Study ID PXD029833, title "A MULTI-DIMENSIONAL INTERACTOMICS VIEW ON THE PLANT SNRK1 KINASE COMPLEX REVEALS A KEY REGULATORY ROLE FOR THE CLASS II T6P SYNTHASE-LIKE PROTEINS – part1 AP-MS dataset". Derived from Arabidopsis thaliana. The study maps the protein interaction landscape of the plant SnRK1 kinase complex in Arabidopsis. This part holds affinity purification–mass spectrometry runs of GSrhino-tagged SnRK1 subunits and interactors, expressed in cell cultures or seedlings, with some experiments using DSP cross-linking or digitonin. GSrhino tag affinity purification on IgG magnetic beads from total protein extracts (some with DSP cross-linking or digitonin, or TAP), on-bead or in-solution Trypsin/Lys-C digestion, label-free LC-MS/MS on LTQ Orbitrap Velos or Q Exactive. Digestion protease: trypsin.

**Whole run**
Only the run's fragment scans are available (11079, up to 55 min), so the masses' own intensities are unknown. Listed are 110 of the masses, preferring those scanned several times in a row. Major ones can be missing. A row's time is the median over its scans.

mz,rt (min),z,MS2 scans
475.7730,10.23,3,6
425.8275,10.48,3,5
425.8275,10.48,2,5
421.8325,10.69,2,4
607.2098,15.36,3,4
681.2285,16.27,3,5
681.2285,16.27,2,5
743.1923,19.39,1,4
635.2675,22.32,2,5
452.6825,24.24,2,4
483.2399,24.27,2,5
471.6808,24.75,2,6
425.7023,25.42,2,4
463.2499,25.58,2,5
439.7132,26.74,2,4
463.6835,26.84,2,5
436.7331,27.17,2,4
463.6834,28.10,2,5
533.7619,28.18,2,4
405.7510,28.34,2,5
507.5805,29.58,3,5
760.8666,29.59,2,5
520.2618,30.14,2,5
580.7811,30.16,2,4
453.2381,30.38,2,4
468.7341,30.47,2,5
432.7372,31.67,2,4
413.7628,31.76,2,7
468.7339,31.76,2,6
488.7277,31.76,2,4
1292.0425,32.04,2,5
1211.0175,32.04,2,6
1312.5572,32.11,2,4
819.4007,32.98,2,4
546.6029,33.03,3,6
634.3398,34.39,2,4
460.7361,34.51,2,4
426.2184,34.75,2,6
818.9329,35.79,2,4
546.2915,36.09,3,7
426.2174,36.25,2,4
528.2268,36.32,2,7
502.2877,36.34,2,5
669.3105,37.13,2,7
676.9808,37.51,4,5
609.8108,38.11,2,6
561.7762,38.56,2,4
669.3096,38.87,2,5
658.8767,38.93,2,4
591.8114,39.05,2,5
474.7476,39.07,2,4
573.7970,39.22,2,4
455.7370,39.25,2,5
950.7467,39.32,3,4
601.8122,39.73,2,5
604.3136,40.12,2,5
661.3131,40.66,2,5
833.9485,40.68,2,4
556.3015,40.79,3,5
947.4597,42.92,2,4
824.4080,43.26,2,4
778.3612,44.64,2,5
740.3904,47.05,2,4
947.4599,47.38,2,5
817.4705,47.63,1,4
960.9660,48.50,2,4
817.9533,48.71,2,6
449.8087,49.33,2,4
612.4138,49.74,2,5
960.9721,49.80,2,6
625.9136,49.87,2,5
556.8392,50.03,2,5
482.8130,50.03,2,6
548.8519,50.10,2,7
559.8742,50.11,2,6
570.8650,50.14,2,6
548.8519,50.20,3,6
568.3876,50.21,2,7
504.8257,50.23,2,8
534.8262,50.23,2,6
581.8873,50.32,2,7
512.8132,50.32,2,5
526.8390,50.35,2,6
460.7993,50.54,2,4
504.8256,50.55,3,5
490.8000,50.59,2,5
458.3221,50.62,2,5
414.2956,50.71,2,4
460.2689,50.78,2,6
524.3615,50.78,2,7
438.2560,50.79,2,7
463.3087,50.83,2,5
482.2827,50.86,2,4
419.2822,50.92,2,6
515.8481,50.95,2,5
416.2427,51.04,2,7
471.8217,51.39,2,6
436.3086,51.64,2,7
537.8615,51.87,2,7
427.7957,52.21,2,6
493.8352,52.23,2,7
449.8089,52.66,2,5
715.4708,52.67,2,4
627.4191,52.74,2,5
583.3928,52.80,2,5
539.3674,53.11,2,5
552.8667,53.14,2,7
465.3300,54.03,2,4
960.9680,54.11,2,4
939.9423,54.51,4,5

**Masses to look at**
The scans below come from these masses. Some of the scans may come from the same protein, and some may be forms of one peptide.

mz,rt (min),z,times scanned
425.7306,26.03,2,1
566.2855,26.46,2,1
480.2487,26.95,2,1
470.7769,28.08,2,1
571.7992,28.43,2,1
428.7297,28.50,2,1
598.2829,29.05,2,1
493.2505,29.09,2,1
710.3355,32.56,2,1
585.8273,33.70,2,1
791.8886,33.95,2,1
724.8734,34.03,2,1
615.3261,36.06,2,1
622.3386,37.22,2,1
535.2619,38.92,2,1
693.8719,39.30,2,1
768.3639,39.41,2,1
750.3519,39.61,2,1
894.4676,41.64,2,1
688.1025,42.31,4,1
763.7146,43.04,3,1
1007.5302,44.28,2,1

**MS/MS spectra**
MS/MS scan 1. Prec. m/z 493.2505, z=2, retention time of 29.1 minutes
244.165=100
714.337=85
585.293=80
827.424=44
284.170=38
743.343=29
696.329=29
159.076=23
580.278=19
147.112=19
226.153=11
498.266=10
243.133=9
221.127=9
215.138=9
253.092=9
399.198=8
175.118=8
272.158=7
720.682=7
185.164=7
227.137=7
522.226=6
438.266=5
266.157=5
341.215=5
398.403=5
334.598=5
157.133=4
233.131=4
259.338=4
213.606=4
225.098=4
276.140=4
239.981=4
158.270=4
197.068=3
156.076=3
Candidate sequences:
#1 SALESVDHK, 99%
From: Kinesin-like protein KIN-14A (KIN14A, Q9LX99) (or a close relative)
Identified fragments: y1 147.112, b2 159.076, int. LE-CO 215.138, int. DH-CO 225.098, int. LE 243.133, a3 244.165, int. DH 253.092, b3 272.158, y2 284.170, y3 399.198, y4 498.266, y5 585.293, y6-H2O 696.329, y6 714.337, y7 827.424

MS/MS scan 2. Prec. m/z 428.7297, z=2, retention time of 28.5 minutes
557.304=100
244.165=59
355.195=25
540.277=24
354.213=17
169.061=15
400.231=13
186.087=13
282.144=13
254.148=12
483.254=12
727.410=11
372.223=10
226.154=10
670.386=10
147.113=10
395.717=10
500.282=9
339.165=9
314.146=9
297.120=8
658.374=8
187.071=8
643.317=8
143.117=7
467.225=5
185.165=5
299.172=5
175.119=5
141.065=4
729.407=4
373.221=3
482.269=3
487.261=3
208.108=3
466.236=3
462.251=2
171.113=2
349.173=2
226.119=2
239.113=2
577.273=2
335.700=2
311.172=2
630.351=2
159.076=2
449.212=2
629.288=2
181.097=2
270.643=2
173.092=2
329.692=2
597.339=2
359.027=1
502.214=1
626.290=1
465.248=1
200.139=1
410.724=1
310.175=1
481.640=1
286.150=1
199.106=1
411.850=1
Candidate sequences:
#1 EGLGQQPK, 99%
From: Similarity to transcription regulator (Q9FK48)
Identified fragments: int. GL-CO 143.117, y1 147.113, a2 159.076, b2-H2O 169.061, int. GL 171.113, int. GQ 186.087, b2 187.071, int. QP 226.119, y2-H2O 226.154, y2 244.165, y5-NH3^2+ 270.643, b3-H2O 282.144, int. LGQ 299.172, int. GQQ 314.146, y6^2+ 335.700, b4-H2O 339.165, y3-H2O 354.213, y3-NH3 355.195, y3 372.223, b5-H2O 467.225, y4-H2O 482.269, y4-NH3 483.254, y4 500.282, y5-NH3 540.277, y5 557.304, y6 670.386, y7 727.410

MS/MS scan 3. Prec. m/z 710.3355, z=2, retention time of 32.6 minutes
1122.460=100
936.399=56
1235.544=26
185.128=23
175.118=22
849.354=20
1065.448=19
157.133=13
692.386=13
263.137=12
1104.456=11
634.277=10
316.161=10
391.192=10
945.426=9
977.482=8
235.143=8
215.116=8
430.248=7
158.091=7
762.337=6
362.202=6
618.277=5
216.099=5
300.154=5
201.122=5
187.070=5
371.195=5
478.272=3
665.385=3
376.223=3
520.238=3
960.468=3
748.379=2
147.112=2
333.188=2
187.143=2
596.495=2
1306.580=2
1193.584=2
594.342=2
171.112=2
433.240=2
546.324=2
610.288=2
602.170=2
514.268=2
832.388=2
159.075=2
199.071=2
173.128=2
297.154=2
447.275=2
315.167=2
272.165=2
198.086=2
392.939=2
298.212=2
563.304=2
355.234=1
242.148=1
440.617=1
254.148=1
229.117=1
Candidate sequences:
#1 LAIGESSQNESER, 99%
From: bZIP transcription factor 29 (BZIP29, Q8H1F0)
Identified fragments: a2 157.133, y1-NH3 158.091, int. GE-CO 159.075, int. IG 171.112, y1 175.118, b2 185.128, int. GE 187.070, int. SQ-H2O 198.086, int. SQ 216.099, int. AIG 242.148, b3 298.212, int. IGE 300.154, b4 355.234, y3 391.192, y4 520.238, y11^2+ 618.277, y5 634.277, y6 762.337, y8 936.399, y9 1065.448, y10-H2O 1104.456, y10 1122.460, y11 1235.544, y12 1306.580

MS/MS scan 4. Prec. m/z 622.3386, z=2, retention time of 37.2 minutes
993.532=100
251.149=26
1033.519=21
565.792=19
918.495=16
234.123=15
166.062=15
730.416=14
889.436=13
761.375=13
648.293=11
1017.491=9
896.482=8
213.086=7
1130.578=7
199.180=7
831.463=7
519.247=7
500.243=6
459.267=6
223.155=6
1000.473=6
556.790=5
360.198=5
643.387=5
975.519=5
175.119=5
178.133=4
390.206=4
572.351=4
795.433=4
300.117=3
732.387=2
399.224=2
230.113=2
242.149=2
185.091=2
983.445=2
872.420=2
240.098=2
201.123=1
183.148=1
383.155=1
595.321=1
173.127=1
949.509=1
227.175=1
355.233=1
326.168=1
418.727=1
Candidate sequences: no reliable match

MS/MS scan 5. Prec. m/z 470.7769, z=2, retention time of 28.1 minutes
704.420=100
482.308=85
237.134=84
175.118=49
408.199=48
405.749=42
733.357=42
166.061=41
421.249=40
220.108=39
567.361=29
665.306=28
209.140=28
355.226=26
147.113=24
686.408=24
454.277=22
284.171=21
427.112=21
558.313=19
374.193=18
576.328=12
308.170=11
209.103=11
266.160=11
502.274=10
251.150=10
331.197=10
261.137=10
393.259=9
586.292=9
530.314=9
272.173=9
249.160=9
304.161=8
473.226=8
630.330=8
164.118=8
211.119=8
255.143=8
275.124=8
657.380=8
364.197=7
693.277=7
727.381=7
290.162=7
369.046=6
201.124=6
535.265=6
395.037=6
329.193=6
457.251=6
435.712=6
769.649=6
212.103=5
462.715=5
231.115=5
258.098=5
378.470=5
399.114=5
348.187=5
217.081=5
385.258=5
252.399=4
Candidate sequences:
#1 VHHLGLHK, 99%
From: hypothetical protein (AT9943_LOCUS11762, A0A7G2EKI9)
Identified fragments: y1 147.113, a2 209.140, b2 237.134, y2-H2O 266.160, y2 284.171, int. HLG 308.170, b6^2+ 329.193, b3 374.193, y4 454.277, y5 567.361, b6 657.380, y6 704.420

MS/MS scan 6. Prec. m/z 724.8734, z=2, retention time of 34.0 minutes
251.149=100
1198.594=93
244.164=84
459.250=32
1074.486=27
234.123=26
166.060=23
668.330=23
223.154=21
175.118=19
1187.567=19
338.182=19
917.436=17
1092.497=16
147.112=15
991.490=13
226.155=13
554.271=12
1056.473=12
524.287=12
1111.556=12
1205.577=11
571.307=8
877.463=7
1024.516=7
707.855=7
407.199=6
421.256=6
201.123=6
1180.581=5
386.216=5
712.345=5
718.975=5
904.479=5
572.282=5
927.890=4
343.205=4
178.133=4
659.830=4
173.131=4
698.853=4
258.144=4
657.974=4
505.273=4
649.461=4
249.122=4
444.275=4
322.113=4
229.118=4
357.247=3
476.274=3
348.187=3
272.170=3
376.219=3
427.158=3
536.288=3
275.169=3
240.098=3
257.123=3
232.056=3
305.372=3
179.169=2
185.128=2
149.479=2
Candidate sequences:
#1 LHSSFGTTSSSIPK, 99%
From: bZIP transcription factor 29 (BZIP29, Q8H1F0)
Identified fragments: y1 147.112, int. SI 201.123, a2 223.154, y2-H2O 226.155, y2 244.164, b2 251.149, b3 338.182, y3 357.247, b4-H2O 407.199, y4 444.275, b5-H2O 554.271, b5 572.282, y13^2+ 668.330, b7-H2O 712.345, y9 877.463, y10 1024.516, b11-H2O 1074.486, b11 1092.497, y11 1111.556, y12-H2O 1180.581, b12-H2O 1187.567, y12 1198.594, b12 1205.577

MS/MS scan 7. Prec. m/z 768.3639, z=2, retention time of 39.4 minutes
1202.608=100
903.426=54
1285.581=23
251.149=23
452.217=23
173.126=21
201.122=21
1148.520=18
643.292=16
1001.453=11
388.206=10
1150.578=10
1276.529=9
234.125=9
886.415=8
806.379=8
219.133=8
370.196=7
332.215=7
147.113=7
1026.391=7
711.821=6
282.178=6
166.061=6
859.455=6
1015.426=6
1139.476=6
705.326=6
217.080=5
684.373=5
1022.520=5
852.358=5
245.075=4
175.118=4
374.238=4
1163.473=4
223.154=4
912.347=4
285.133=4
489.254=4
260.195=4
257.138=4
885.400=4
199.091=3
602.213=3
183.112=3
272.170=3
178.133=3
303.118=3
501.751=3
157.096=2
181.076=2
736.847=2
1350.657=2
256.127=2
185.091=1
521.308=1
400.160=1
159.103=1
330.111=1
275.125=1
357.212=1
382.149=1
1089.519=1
Candidate sequences:
#1 LHHFDSDYFNIK, 99%
From: Eukaryotic translation initiation factor 3 subunit I (TIF3I1, Q38884)
Identified fragments: y1 147.113, a2 223.154, b2 251.149, y2 260.195, y3-NH3 357.212, b3-H2O 370.196, y3 374.238, b3 388.206, int. HFD 400.160, y4 521.308, y10^2+ 643.292, y5 684.373, y11^2+ 711.821, b7 852.358, y8 1001.453, b8 1015.426, y9 1148.520, b10 1276.529, y10 1285.581

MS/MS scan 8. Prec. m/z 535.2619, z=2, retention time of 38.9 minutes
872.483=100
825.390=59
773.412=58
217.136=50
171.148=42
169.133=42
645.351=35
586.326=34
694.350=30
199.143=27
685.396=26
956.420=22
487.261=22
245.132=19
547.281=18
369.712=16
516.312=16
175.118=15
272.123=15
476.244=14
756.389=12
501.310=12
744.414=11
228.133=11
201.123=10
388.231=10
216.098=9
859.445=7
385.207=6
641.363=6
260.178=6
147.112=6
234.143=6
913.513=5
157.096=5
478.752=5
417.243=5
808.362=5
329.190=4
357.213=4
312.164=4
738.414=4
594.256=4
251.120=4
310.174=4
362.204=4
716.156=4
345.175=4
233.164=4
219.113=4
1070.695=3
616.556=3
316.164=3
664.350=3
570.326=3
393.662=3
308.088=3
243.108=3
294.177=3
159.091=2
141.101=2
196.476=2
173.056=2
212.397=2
Candidate sequences:
#1 IMMFANQSK, 99%
From: AT-hook motif nuclear-localized protein 14 (AHL14, A1L4X7)
Identified fragments: y1 147.112, a2 217.136, y2 234.143, b2 245.132, y3-NH3 345.175, y3 362.204, y4 476.244, y5 547.281, y6 694.350, y7-NH3 808.362, y7 825.390, y8 956.420
Further peaks fit a co-eluting peptide: VVVQEVLER, 2+, precursor 535.81. Ions: y1 175.118, b2 199.143, y3 417.243, y4 516.312, y5 645.351, y6 773.412, y7 872.483

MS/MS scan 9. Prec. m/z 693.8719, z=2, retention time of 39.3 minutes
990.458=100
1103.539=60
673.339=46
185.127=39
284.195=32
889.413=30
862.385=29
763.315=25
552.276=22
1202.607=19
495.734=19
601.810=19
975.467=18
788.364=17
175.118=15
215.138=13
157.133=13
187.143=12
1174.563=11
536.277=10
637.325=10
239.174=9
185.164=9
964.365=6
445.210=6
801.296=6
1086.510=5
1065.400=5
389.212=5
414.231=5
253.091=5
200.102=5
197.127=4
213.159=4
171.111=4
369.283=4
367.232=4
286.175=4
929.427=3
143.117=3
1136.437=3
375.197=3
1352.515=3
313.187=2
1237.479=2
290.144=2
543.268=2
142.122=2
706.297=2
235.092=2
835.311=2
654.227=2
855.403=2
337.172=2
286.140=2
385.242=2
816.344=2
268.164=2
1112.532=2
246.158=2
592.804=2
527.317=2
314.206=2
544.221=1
Candidate sequences:
#1 LAVITTDHFVDR, 99%
From: Eukaryotic translation initiation factor 3 subunit I (TIF3I1, Q38884)
Identified fragments: int. AV-CO 143.117, a2 157.133, int. AV 171.111, y1 175.118, b2 185.127, int. VI-CO 185.164, int. VI 213.159, int. DH 253.091, b3 284.195, y2 290.144, int. VIT 314.206, int. AVIT 385.242, y3 389.212, y7^2+ 445.210, y8^2+ 495.734, y4 536.277, y9-H2O^2+ 543.268, y9^2+ 552.276, y10-H2O^2+ 592.804, y10^2+ 601.810, y11^2+ 637.325, y5 673.339, y6 788.364, y7 889.413, y8 990.458, y9-NH3 1086.510, y9 1103.539, y10 1202.607
Further peaks fit a co-eluting peptide: TLAQIVGSEDEAR, 2+, precursor 694.85. Ions: b2 215.138, b3 286.175, y3 375.197, b4 414.231, b5 527.317, y6 706.297, y7 763.315, y8 862.385, y9 975.467, y11 1174.563

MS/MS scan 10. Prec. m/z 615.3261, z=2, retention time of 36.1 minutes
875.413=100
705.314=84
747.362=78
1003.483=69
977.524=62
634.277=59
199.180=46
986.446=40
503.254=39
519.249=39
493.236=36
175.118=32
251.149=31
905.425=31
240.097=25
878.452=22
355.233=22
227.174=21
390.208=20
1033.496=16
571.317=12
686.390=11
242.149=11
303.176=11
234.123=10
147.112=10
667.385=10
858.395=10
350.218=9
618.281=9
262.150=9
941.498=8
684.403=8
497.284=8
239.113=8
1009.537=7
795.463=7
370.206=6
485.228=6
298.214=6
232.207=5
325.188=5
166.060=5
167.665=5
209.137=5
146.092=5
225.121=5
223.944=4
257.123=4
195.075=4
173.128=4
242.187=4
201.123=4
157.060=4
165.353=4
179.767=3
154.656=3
Candidate sequences:
#1 LLQQLDEQSR, 99%
From: RNA cytidine acetyltransferase 2 (At3g57940, Q9M2Q4)
Identified fragments: y1 175.118, a2 199.180, b2 227.174, int. LQ 242.149, int. QQ 257.123, y2 262.150, b3 355.233, int. LQQ 370.206, y3 390.208, y8-H2O^2+ 493.236, y4 519.249, y5 634.277, y6 747.362, y7-NH3 858.395, y7 875.413, y8-NH3 986.446, y8 1003.483

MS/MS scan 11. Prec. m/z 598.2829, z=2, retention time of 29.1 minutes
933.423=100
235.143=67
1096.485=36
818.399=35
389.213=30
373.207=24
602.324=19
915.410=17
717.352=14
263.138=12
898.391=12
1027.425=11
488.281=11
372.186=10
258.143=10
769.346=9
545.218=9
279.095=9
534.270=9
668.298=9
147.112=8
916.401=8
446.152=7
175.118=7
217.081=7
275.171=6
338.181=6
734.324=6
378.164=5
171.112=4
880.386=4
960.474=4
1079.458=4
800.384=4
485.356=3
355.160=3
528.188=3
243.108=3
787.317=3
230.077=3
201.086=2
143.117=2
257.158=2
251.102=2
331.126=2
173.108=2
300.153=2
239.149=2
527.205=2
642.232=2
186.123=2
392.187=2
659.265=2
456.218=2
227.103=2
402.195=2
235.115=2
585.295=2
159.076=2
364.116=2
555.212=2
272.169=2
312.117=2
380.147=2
Candidate sequences:
#1 VYDTDNVNQK, 99%
From: Similarity to transcription regulator (Q9FK48)
Identified fragments: y1 147.112, int. DT 217.081, int. DN 230.077, a2 235.143, int. NQ 243.108, int. YD-CO 251.102, y2-H2O 257.158, y2-NH3 258.143, b2 263.138, y2 275.171, int. YD 279.095, int. TDN 331.126, y3-NH3 372.186, b3 378.164, int. YDT 380.147, y3 389.213, int. DTDN 446.152, int. NVNQ 456.218, y4 488.281, y5-NH3 585.295, y5 602.324, y6 717.352, y7-H2O 800.384, y7 818.399, y8-H2O 915.410, y8-NH3 916.401, y8 933.423, y9-NH3 1079.458, y9 1096.485

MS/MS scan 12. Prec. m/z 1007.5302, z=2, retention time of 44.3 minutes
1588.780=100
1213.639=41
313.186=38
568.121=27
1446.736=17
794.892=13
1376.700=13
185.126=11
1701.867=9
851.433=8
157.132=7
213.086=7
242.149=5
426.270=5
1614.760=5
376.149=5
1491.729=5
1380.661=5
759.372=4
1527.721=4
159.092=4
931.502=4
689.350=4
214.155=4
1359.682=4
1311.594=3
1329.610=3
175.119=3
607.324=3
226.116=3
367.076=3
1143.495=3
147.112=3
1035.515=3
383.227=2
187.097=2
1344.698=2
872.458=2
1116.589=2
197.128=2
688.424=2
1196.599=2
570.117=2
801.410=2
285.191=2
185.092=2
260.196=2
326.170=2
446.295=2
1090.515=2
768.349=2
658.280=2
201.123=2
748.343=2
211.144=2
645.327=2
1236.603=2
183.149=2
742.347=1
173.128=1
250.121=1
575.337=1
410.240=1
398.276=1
Candidate sequences:
#1 ALQLPDYPNANELESVLK, 99%
From: Phospho-2-dehydro-3-deoxyheptonate aldolase 1, chloroplastic (DHS1, P29976)
Identified fragments: y1 147.112, a2 157.132, int. LP-CO 183.149, int. PD-CO 185.092, b2 185.126, int. LP 211.144, int. PD 213.086, int. LQ-CO 214.155, int. LQ 242.149, y2 260.196, a3 285.191, b3 313.186, int. LPD 326.170, int. PDY 376.149, a4 398.276, b4 426.270, y4 446.295, y5 575.337, y11^2+ 607.324, int. PDYPNA 658.280, y6 688.424, y14^2+ 794.892, b7 801.410, y15^2+ 851.433, y8 931.502, y10 1116.589, y11 1213.639, y12-NH3 1359.682, y12 1376.700, y13 1491.729, y14 1588.780, y15 1701.867

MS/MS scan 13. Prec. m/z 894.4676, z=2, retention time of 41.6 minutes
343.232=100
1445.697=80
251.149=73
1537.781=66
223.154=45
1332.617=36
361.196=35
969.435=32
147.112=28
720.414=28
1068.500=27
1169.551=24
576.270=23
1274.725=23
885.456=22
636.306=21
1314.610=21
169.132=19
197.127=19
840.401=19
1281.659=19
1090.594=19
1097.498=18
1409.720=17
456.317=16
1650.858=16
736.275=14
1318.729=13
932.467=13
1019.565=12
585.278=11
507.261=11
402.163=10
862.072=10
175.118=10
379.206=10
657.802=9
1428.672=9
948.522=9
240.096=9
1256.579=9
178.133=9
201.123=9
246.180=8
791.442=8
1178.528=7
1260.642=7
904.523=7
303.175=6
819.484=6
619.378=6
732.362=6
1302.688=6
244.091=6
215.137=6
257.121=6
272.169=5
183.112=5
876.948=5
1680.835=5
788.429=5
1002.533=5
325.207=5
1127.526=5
Candidate sequences:
#1 HLQQEGFEVTYLPVK, 99%
From: Cysteine desulfurase, mitochondrial (NIFS1, O49543)
Identified fragments: y1 147.112, int. PV-CO 169.132, int. VT-H2O 183.112, int. PV 197.127, int. VT 201.123, a2 223.154, y2 246.180, b2 251.149, int. QQ 257.121, y3 343.232, b3-H2O 361.196, b3 379.206, y4 456.317, b4 507.261, b10-H2O^2+ 576.270, b10^2+ 585.278, y5 619.378, b5 636.306, b11-H2O^2+ 657.802, y7 819.484, b7 840.401, precursor-H2O^2+ 885.456, b8 969.435, b9 1068.500, b10 1169.551, y11 1281.659, b11-H2O 1314.610, b11 1332.617, y12 1409.720, b12-NH3 1428.672, b12 1445.697, y13 1537.781, y14 1650.858

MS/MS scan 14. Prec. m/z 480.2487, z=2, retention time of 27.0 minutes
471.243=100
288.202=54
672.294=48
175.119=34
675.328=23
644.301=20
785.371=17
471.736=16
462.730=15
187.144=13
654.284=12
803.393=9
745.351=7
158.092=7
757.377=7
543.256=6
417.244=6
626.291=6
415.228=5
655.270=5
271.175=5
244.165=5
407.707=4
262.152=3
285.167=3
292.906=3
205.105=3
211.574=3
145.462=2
Candidate sequences:
#1 QREEELR, 95%
From: Exocyst complex component SEC15B (SEC15B, F4JHH5)
Identified fragments: y1-NH3 158.092, y1 175.119, y2-NH3 271.175, b2 285.167, y2 288.202, y6-NH3^2+ 407.707, y3 417.244, precursor-H2O^2+ 471.243, precursor-NH3^2+ 471.736, b4 543.256, a5 644.301, b5-H2O 654.284, b5-NH3 655.270, b5 672.294, y5 675.328, b6 785.371

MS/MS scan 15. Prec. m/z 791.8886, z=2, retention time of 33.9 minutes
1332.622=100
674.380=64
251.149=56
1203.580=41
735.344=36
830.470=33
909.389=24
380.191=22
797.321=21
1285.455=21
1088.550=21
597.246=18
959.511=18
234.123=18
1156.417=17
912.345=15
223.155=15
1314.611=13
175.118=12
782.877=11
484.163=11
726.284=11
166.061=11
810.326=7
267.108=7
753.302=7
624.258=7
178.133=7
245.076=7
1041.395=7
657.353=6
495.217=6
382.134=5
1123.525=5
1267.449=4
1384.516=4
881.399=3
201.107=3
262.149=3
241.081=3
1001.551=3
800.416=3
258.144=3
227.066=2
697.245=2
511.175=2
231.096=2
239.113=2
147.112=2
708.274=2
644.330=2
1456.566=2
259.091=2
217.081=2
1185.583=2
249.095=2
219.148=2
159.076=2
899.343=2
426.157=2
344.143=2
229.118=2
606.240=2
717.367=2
Candidate sequences:
#1 LHEDEEGVPSTTLR, 99%
From: Cyclin-dependent kinase B2-1 (CDKB2-1, Q8LF80)
Identified fragments: y1 175.118, int. ED-CO 217.081, a2 223.155, int. ED-H2O 227.066, int. EE-CO 231.096, int. HE-CO 239.113, int. EE-H2O 241.081, int. ED 245.076, int. HE-H2O 249.095, b2 251.149, int. EE 259.091, int. HE 267.108, b3 380.191, int. HED 382.134, b4 495.217, int. HEDE 511.175, b5 624.258, y6-NH3 657.353, y6 674.380, y13^2+ 735.344, b6 753.302, precursor-H2O^2+ 782.877, b7 810.326, y8 830.470, a8 881.399, b8 909.389, y9 959.511, y10 1088.550, y11 1203.580, y12-H2O 1314.611, y12 1332.622

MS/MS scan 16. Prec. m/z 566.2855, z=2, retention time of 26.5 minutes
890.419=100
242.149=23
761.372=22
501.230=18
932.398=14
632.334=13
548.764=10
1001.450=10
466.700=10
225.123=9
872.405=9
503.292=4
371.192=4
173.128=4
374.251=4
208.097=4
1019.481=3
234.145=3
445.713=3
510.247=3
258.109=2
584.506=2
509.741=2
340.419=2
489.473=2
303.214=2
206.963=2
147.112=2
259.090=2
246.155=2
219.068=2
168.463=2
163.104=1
Candidate sequences:
#1 LQEEEEARK, 99%
From: Eukaryotic translation initiation factor 3 subunit A (TIF3A1, Q9LD55)
Identified fragments: y1 147.112, b2-NH3 225.123, b2 242.149, int. QE 258.109, int. EE 259.090, y2 303.214, b3 371.192, y3 374.251, y7^2+ 445.713, y8-NH3^2+ 501.230, y4 503.292, y8^2+ 509.741, y5 632.334, y6 761.372, y7-H2O 872.405, y7 890.419, y8-NH3 1001.450

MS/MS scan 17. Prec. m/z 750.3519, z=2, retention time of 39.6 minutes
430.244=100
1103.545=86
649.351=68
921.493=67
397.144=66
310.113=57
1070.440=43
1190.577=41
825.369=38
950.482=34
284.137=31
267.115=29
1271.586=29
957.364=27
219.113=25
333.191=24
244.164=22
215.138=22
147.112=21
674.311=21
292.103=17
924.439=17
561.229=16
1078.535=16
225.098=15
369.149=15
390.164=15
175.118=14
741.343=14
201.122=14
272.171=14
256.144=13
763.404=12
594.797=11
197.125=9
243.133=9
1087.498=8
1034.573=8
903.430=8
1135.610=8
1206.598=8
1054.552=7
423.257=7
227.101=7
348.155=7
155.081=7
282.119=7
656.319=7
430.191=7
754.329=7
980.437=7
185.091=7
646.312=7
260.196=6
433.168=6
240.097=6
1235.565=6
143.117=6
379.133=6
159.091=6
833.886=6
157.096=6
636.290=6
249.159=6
Candidate sequences:
#1 DGHSPYGDQIPWK, 99%
From: RNA cytidine acetyltransferase 2 (At3g57940, Q9M2Q4)
Identified fragments: y1 147.112, int. SP-CO 157.096, imm W 159.091, int. SP 185.091, int. HS 225.098, int. PW-CO 256.144, a3 282.119, int. PW 284.137, b3-H2O 292.103, b3 310.113, y2 333.191, int. SPY 348.155, a4 369.149, b4-H2O 379.133, b4 397.144, y3 430.244, int. PYGD 433.168, int. PYGDQ 561.229, int. PYGDQI 674.311, precursor-H2O^2+ 741.343, b9 957.364, b10 1070.440, y9 1103.545, y10 1190.577

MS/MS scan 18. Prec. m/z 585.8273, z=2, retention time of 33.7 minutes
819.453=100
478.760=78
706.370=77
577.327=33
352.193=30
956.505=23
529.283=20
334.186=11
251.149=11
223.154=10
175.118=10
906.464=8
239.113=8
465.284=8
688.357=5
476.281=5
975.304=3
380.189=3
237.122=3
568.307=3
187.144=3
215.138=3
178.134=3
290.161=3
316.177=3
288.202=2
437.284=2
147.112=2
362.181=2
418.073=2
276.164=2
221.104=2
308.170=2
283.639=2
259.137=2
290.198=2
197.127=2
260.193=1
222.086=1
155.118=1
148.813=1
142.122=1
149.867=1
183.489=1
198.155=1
Candidate sequences:
#1 LTHLETSITR, 99%
From: Similarity to transcription regulator (Q9FK48)
Identified fragments: y1 175.118, a2 187.144, b2-H2O 197.127, b2 215.138, int. TH-H2O 221.104, int. HL-CO 223.154, int. TH 239.113, int. HL 251.149, y2-NH3 259.137, y2 276.164, b3-H2O 334.186, b3 352.193, int. HLE-H2O 362.181, int. HLE 380.189, a4 437.284, b4 465.284, y4 476.281, y8^2+ 478.760, y9^2+ 529.283, y5 577.327, y6-H2O 688.357, y6 706.370, y7 819.453, y8 956.505

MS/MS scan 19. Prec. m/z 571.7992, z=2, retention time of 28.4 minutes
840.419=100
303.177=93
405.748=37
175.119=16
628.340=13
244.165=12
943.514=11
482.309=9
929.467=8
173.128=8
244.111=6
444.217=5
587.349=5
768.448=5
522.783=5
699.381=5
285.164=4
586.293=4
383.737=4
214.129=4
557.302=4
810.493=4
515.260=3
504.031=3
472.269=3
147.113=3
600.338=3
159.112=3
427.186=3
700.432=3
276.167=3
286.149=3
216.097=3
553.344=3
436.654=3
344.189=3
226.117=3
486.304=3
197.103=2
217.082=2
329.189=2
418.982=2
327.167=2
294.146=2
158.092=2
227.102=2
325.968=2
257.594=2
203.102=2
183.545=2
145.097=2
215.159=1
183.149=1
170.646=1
Candidate sequences:
#1 GRTEIAPDQR, 99%
From: Similarity to transcription regulator (Q9FK48)
Identified fragments: y1-NH3 158.092, y1 175.119, b2-NH3 197.103, b2 214.129, y2-H2O 285.164, y2-NH3 286.149, y2 303.177, b4 444.217, y4 515.260, b5 557.302, y5 586.293, b6 628.340, y6 699.381, b8 840.419, y8 929.467

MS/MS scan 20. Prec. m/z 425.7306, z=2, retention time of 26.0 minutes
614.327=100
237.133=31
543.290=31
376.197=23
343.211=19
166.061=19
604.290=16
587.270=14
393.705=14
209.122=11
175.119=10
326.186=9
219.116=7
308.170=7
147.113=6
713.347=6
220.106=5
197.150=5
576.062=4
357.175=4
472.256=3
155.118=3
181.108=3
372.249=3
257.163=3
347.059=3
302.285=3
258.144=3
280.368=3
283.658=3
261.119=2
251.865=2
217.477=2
Candidate sequences:
#1 VHAAEPAR, 99%
From: Phospho-2-dehydro-3-deoxyheptonate aldolase 1, chloroplastic (DHS1, P29976)
Identified fragments: y1 175.119, b2 237.133, b3 308.170, y3-NH3 326.186, y3 343.211, y7^2+ 376.197, y4 472.256, y5 543.290, y6 614.327

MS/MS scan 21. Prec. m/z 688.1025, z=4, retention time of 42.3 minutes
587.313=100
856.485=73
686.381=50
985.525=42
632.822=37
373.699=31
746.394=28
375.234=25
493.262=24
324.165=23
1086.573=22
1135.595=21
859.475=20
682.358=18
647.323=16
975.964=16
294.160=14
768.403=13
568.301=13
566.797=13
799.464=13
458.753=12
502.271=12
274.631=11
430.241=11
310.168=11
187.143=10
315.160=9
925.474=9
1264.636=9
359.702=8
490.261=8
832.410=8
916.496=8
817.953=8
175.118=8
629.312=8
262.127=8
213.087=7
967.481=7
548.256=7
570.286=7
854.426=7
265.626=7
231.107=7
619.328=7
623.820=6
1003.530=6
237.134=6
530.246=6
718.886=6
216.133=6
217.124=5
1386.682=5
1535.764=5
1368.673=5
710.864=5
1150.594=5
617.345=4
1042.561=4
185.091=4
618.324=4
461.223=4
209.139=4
Candidate sequences:
#1 HVSHSVVLGSFNVGDQTEGIVPDLSR, 99%
From: Ubiquitin-like domain-containing protein (Q9FH07)
Identified fragments: y1 175.118, int. PD-CO 185.091, a2 209.139, int. PD 213.087, b2 237.134, b5-H2O^2+ 265.626, b5^2+ 274.631, y5^2+ 294.160, b6-H2O^2+ 315.160, b3 324.165, b7^2+ 373.699, y3 375.234, b8^2+ 430.241, b9^2+ 458.753, b4 461.223, y4 490.261, y9^2+ 493.262, b10^2+ 502.271, b5-H2O 530.246, b5 548.256, b11-H2O^2+ 566.797, y5-NH3 570.286, y5 587.313, a6 619.328, b12-H2O^2+ 623.820, b6-H2O 629.312, b12^2+ 632.822, b6 647.323, b13^2+ 682.358, y6 686.381, b14^2+ 710.864, b7 746.394, y7 799.464, b16^2+ 832.410, y8 856.485, b8 859.475, b9 916.496, b19^2+ 975.964, y9 985.525, b10 1003.530, y10 1086.573, b11 1150.594, b12 1264.636, y13-H2O 1368.673, y13 1386.682, b15 1535.764

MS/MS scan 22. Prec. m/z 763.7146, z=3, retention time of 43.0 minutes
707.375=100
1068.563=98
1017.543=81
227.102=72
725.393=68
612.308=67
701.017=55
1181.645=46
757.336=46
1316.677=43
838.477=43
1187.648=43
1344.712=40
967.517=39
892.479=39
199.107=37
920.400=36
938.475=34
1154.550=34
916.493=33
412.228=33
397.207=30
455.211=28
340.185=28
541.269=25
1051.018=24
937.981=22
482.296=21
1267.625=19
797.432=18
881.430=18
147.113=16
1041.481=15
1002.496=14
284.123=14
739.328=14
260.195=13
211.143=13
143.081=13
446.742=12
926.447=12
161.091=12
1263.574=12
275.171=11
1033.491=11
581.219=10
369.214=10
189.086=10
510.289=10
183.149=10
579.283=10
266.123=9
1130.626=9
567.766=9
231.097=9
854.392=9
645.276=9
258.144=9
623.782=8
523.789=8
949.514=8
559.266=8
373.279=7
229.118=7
Candidate sequences:
#1 STPEIDSSQYLTELLAEHQK, 99%
From: KH domain-containing protein At2g38610 (At2g38610, Q9ZVI3)
Identified fragments: y1 147.113, a2 161.091, b2 189.086, int. TP 199.107, int. PE 227.102, int. ID 229.118, int. TE 231.097, a3 258.144, int. HQ 266.123, y2 275.171, int. PEI 340.185, y3 412.228, int. PEID 455.211, y4 541.269, y5 612.308, y18^3+ 701.017, y6-H2O 707.375, y6 725.393, y7 838.477, y15^2+ 881.430, y16^2+ 937.981, y16^2+ iso1 938.475, y8-H2O 949.514, y8 967.517, y17^2+ 1002.496, y18^2+ 1051.018, y9 1068.563, y10 1181.645, y11 1344.712

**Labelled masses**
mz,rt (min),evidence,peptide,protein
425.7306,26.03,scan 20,VHAAEPAR,DHS1
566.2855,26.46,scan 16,LQEEEEARK,TIF3A1
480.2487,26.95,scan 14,QREEELR,SEC15B
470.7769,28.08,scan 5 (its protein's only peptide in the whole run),VHHLGLHK,hypothetical protein (A0A7G2EKI9) (rests on one peptide)
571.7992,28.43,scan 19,GRTEIAPDQR,Similarity to transcription regulator (Q9FK48)
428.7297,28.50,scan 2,EGLGQQPK,Similarity to transcription regulator (Q9FK48)
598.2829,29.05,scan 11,VYDTDNVNQK,Similarity to transcription regulator (Q9FK48)
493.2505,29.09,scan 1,SALESVDHK,KIN14A (or a close relative)
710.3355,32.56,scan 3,LAIGESSQNESER,BZIP29
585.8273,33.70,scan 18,LTHLETSITR,Similarity to transcription regulator (Q9FK48)
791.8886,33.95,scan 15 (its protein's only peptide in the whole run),LHEDEEGVPSTTLR,CDKB2-1 (rests on one peptide)
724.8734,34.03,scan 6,LHSSFGTTSSSIPK,BZIP29
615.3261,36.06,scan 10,LLQQLDEQSR,At3g57940
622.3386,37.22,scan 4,no label,-
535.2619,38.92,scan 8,IMMFANQSK,AHL14
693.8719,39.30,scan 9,LAVITTDHFVDR,TIF3I1
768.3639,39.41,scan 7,LHHFDSDYFNIK,TIF3I1
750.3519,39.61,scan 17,DGHSPYGDQIPWK,At3g57940
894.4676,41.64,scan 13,HLQQEGFEVTYLPVK,NIFS1
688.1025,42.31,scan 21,HVSHSVVLGSFNVGDQTEGIVPDLSR,Ubiquitin-like domain-containing protein (Q9FH07)
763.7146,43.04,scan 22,STPEIDSSQYLTELLAEHQK,At2g38610
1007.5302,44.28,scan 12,ALQLPDYPNANELESVLK,DHS1

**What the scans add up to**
- Scans 2, 11, 18 and 19: 4 peptides of Similarity to transcription regulator (Q9FK48). These scans cover residues 32-41, 113-120, 168-177 and 490-499 of its 889 residues.
- Scans 3 and 6: 2 peptides of bZIP transcription factor 29 (BZIP29, Q8H1F0). These scans cover residues 15-28 and 487-499 of its 547 residues.
- Scans 7 and 9: 2 peptides of Eukaryotic translation initiation factor 3 subunit I (TIF3I1, Q38884). These scans cover residues 107-118 and 316-327 of its 328 residues.
- Scans 10 and 17: 2 peptides of RNA cytidine acetyltransferase 2 (At3g57940, Q9M2Q4). These scans cover residues 426-435 and 584-596 of its 1028 residues.
- Scans 12 and 20: 2 peptides of Phospho-2-dehydro-3-deoxyheptonate aldolase 1, chloroplastic (DHS1, P29976). These scans cover residues 49-56 and 85-102 of its 525 residues.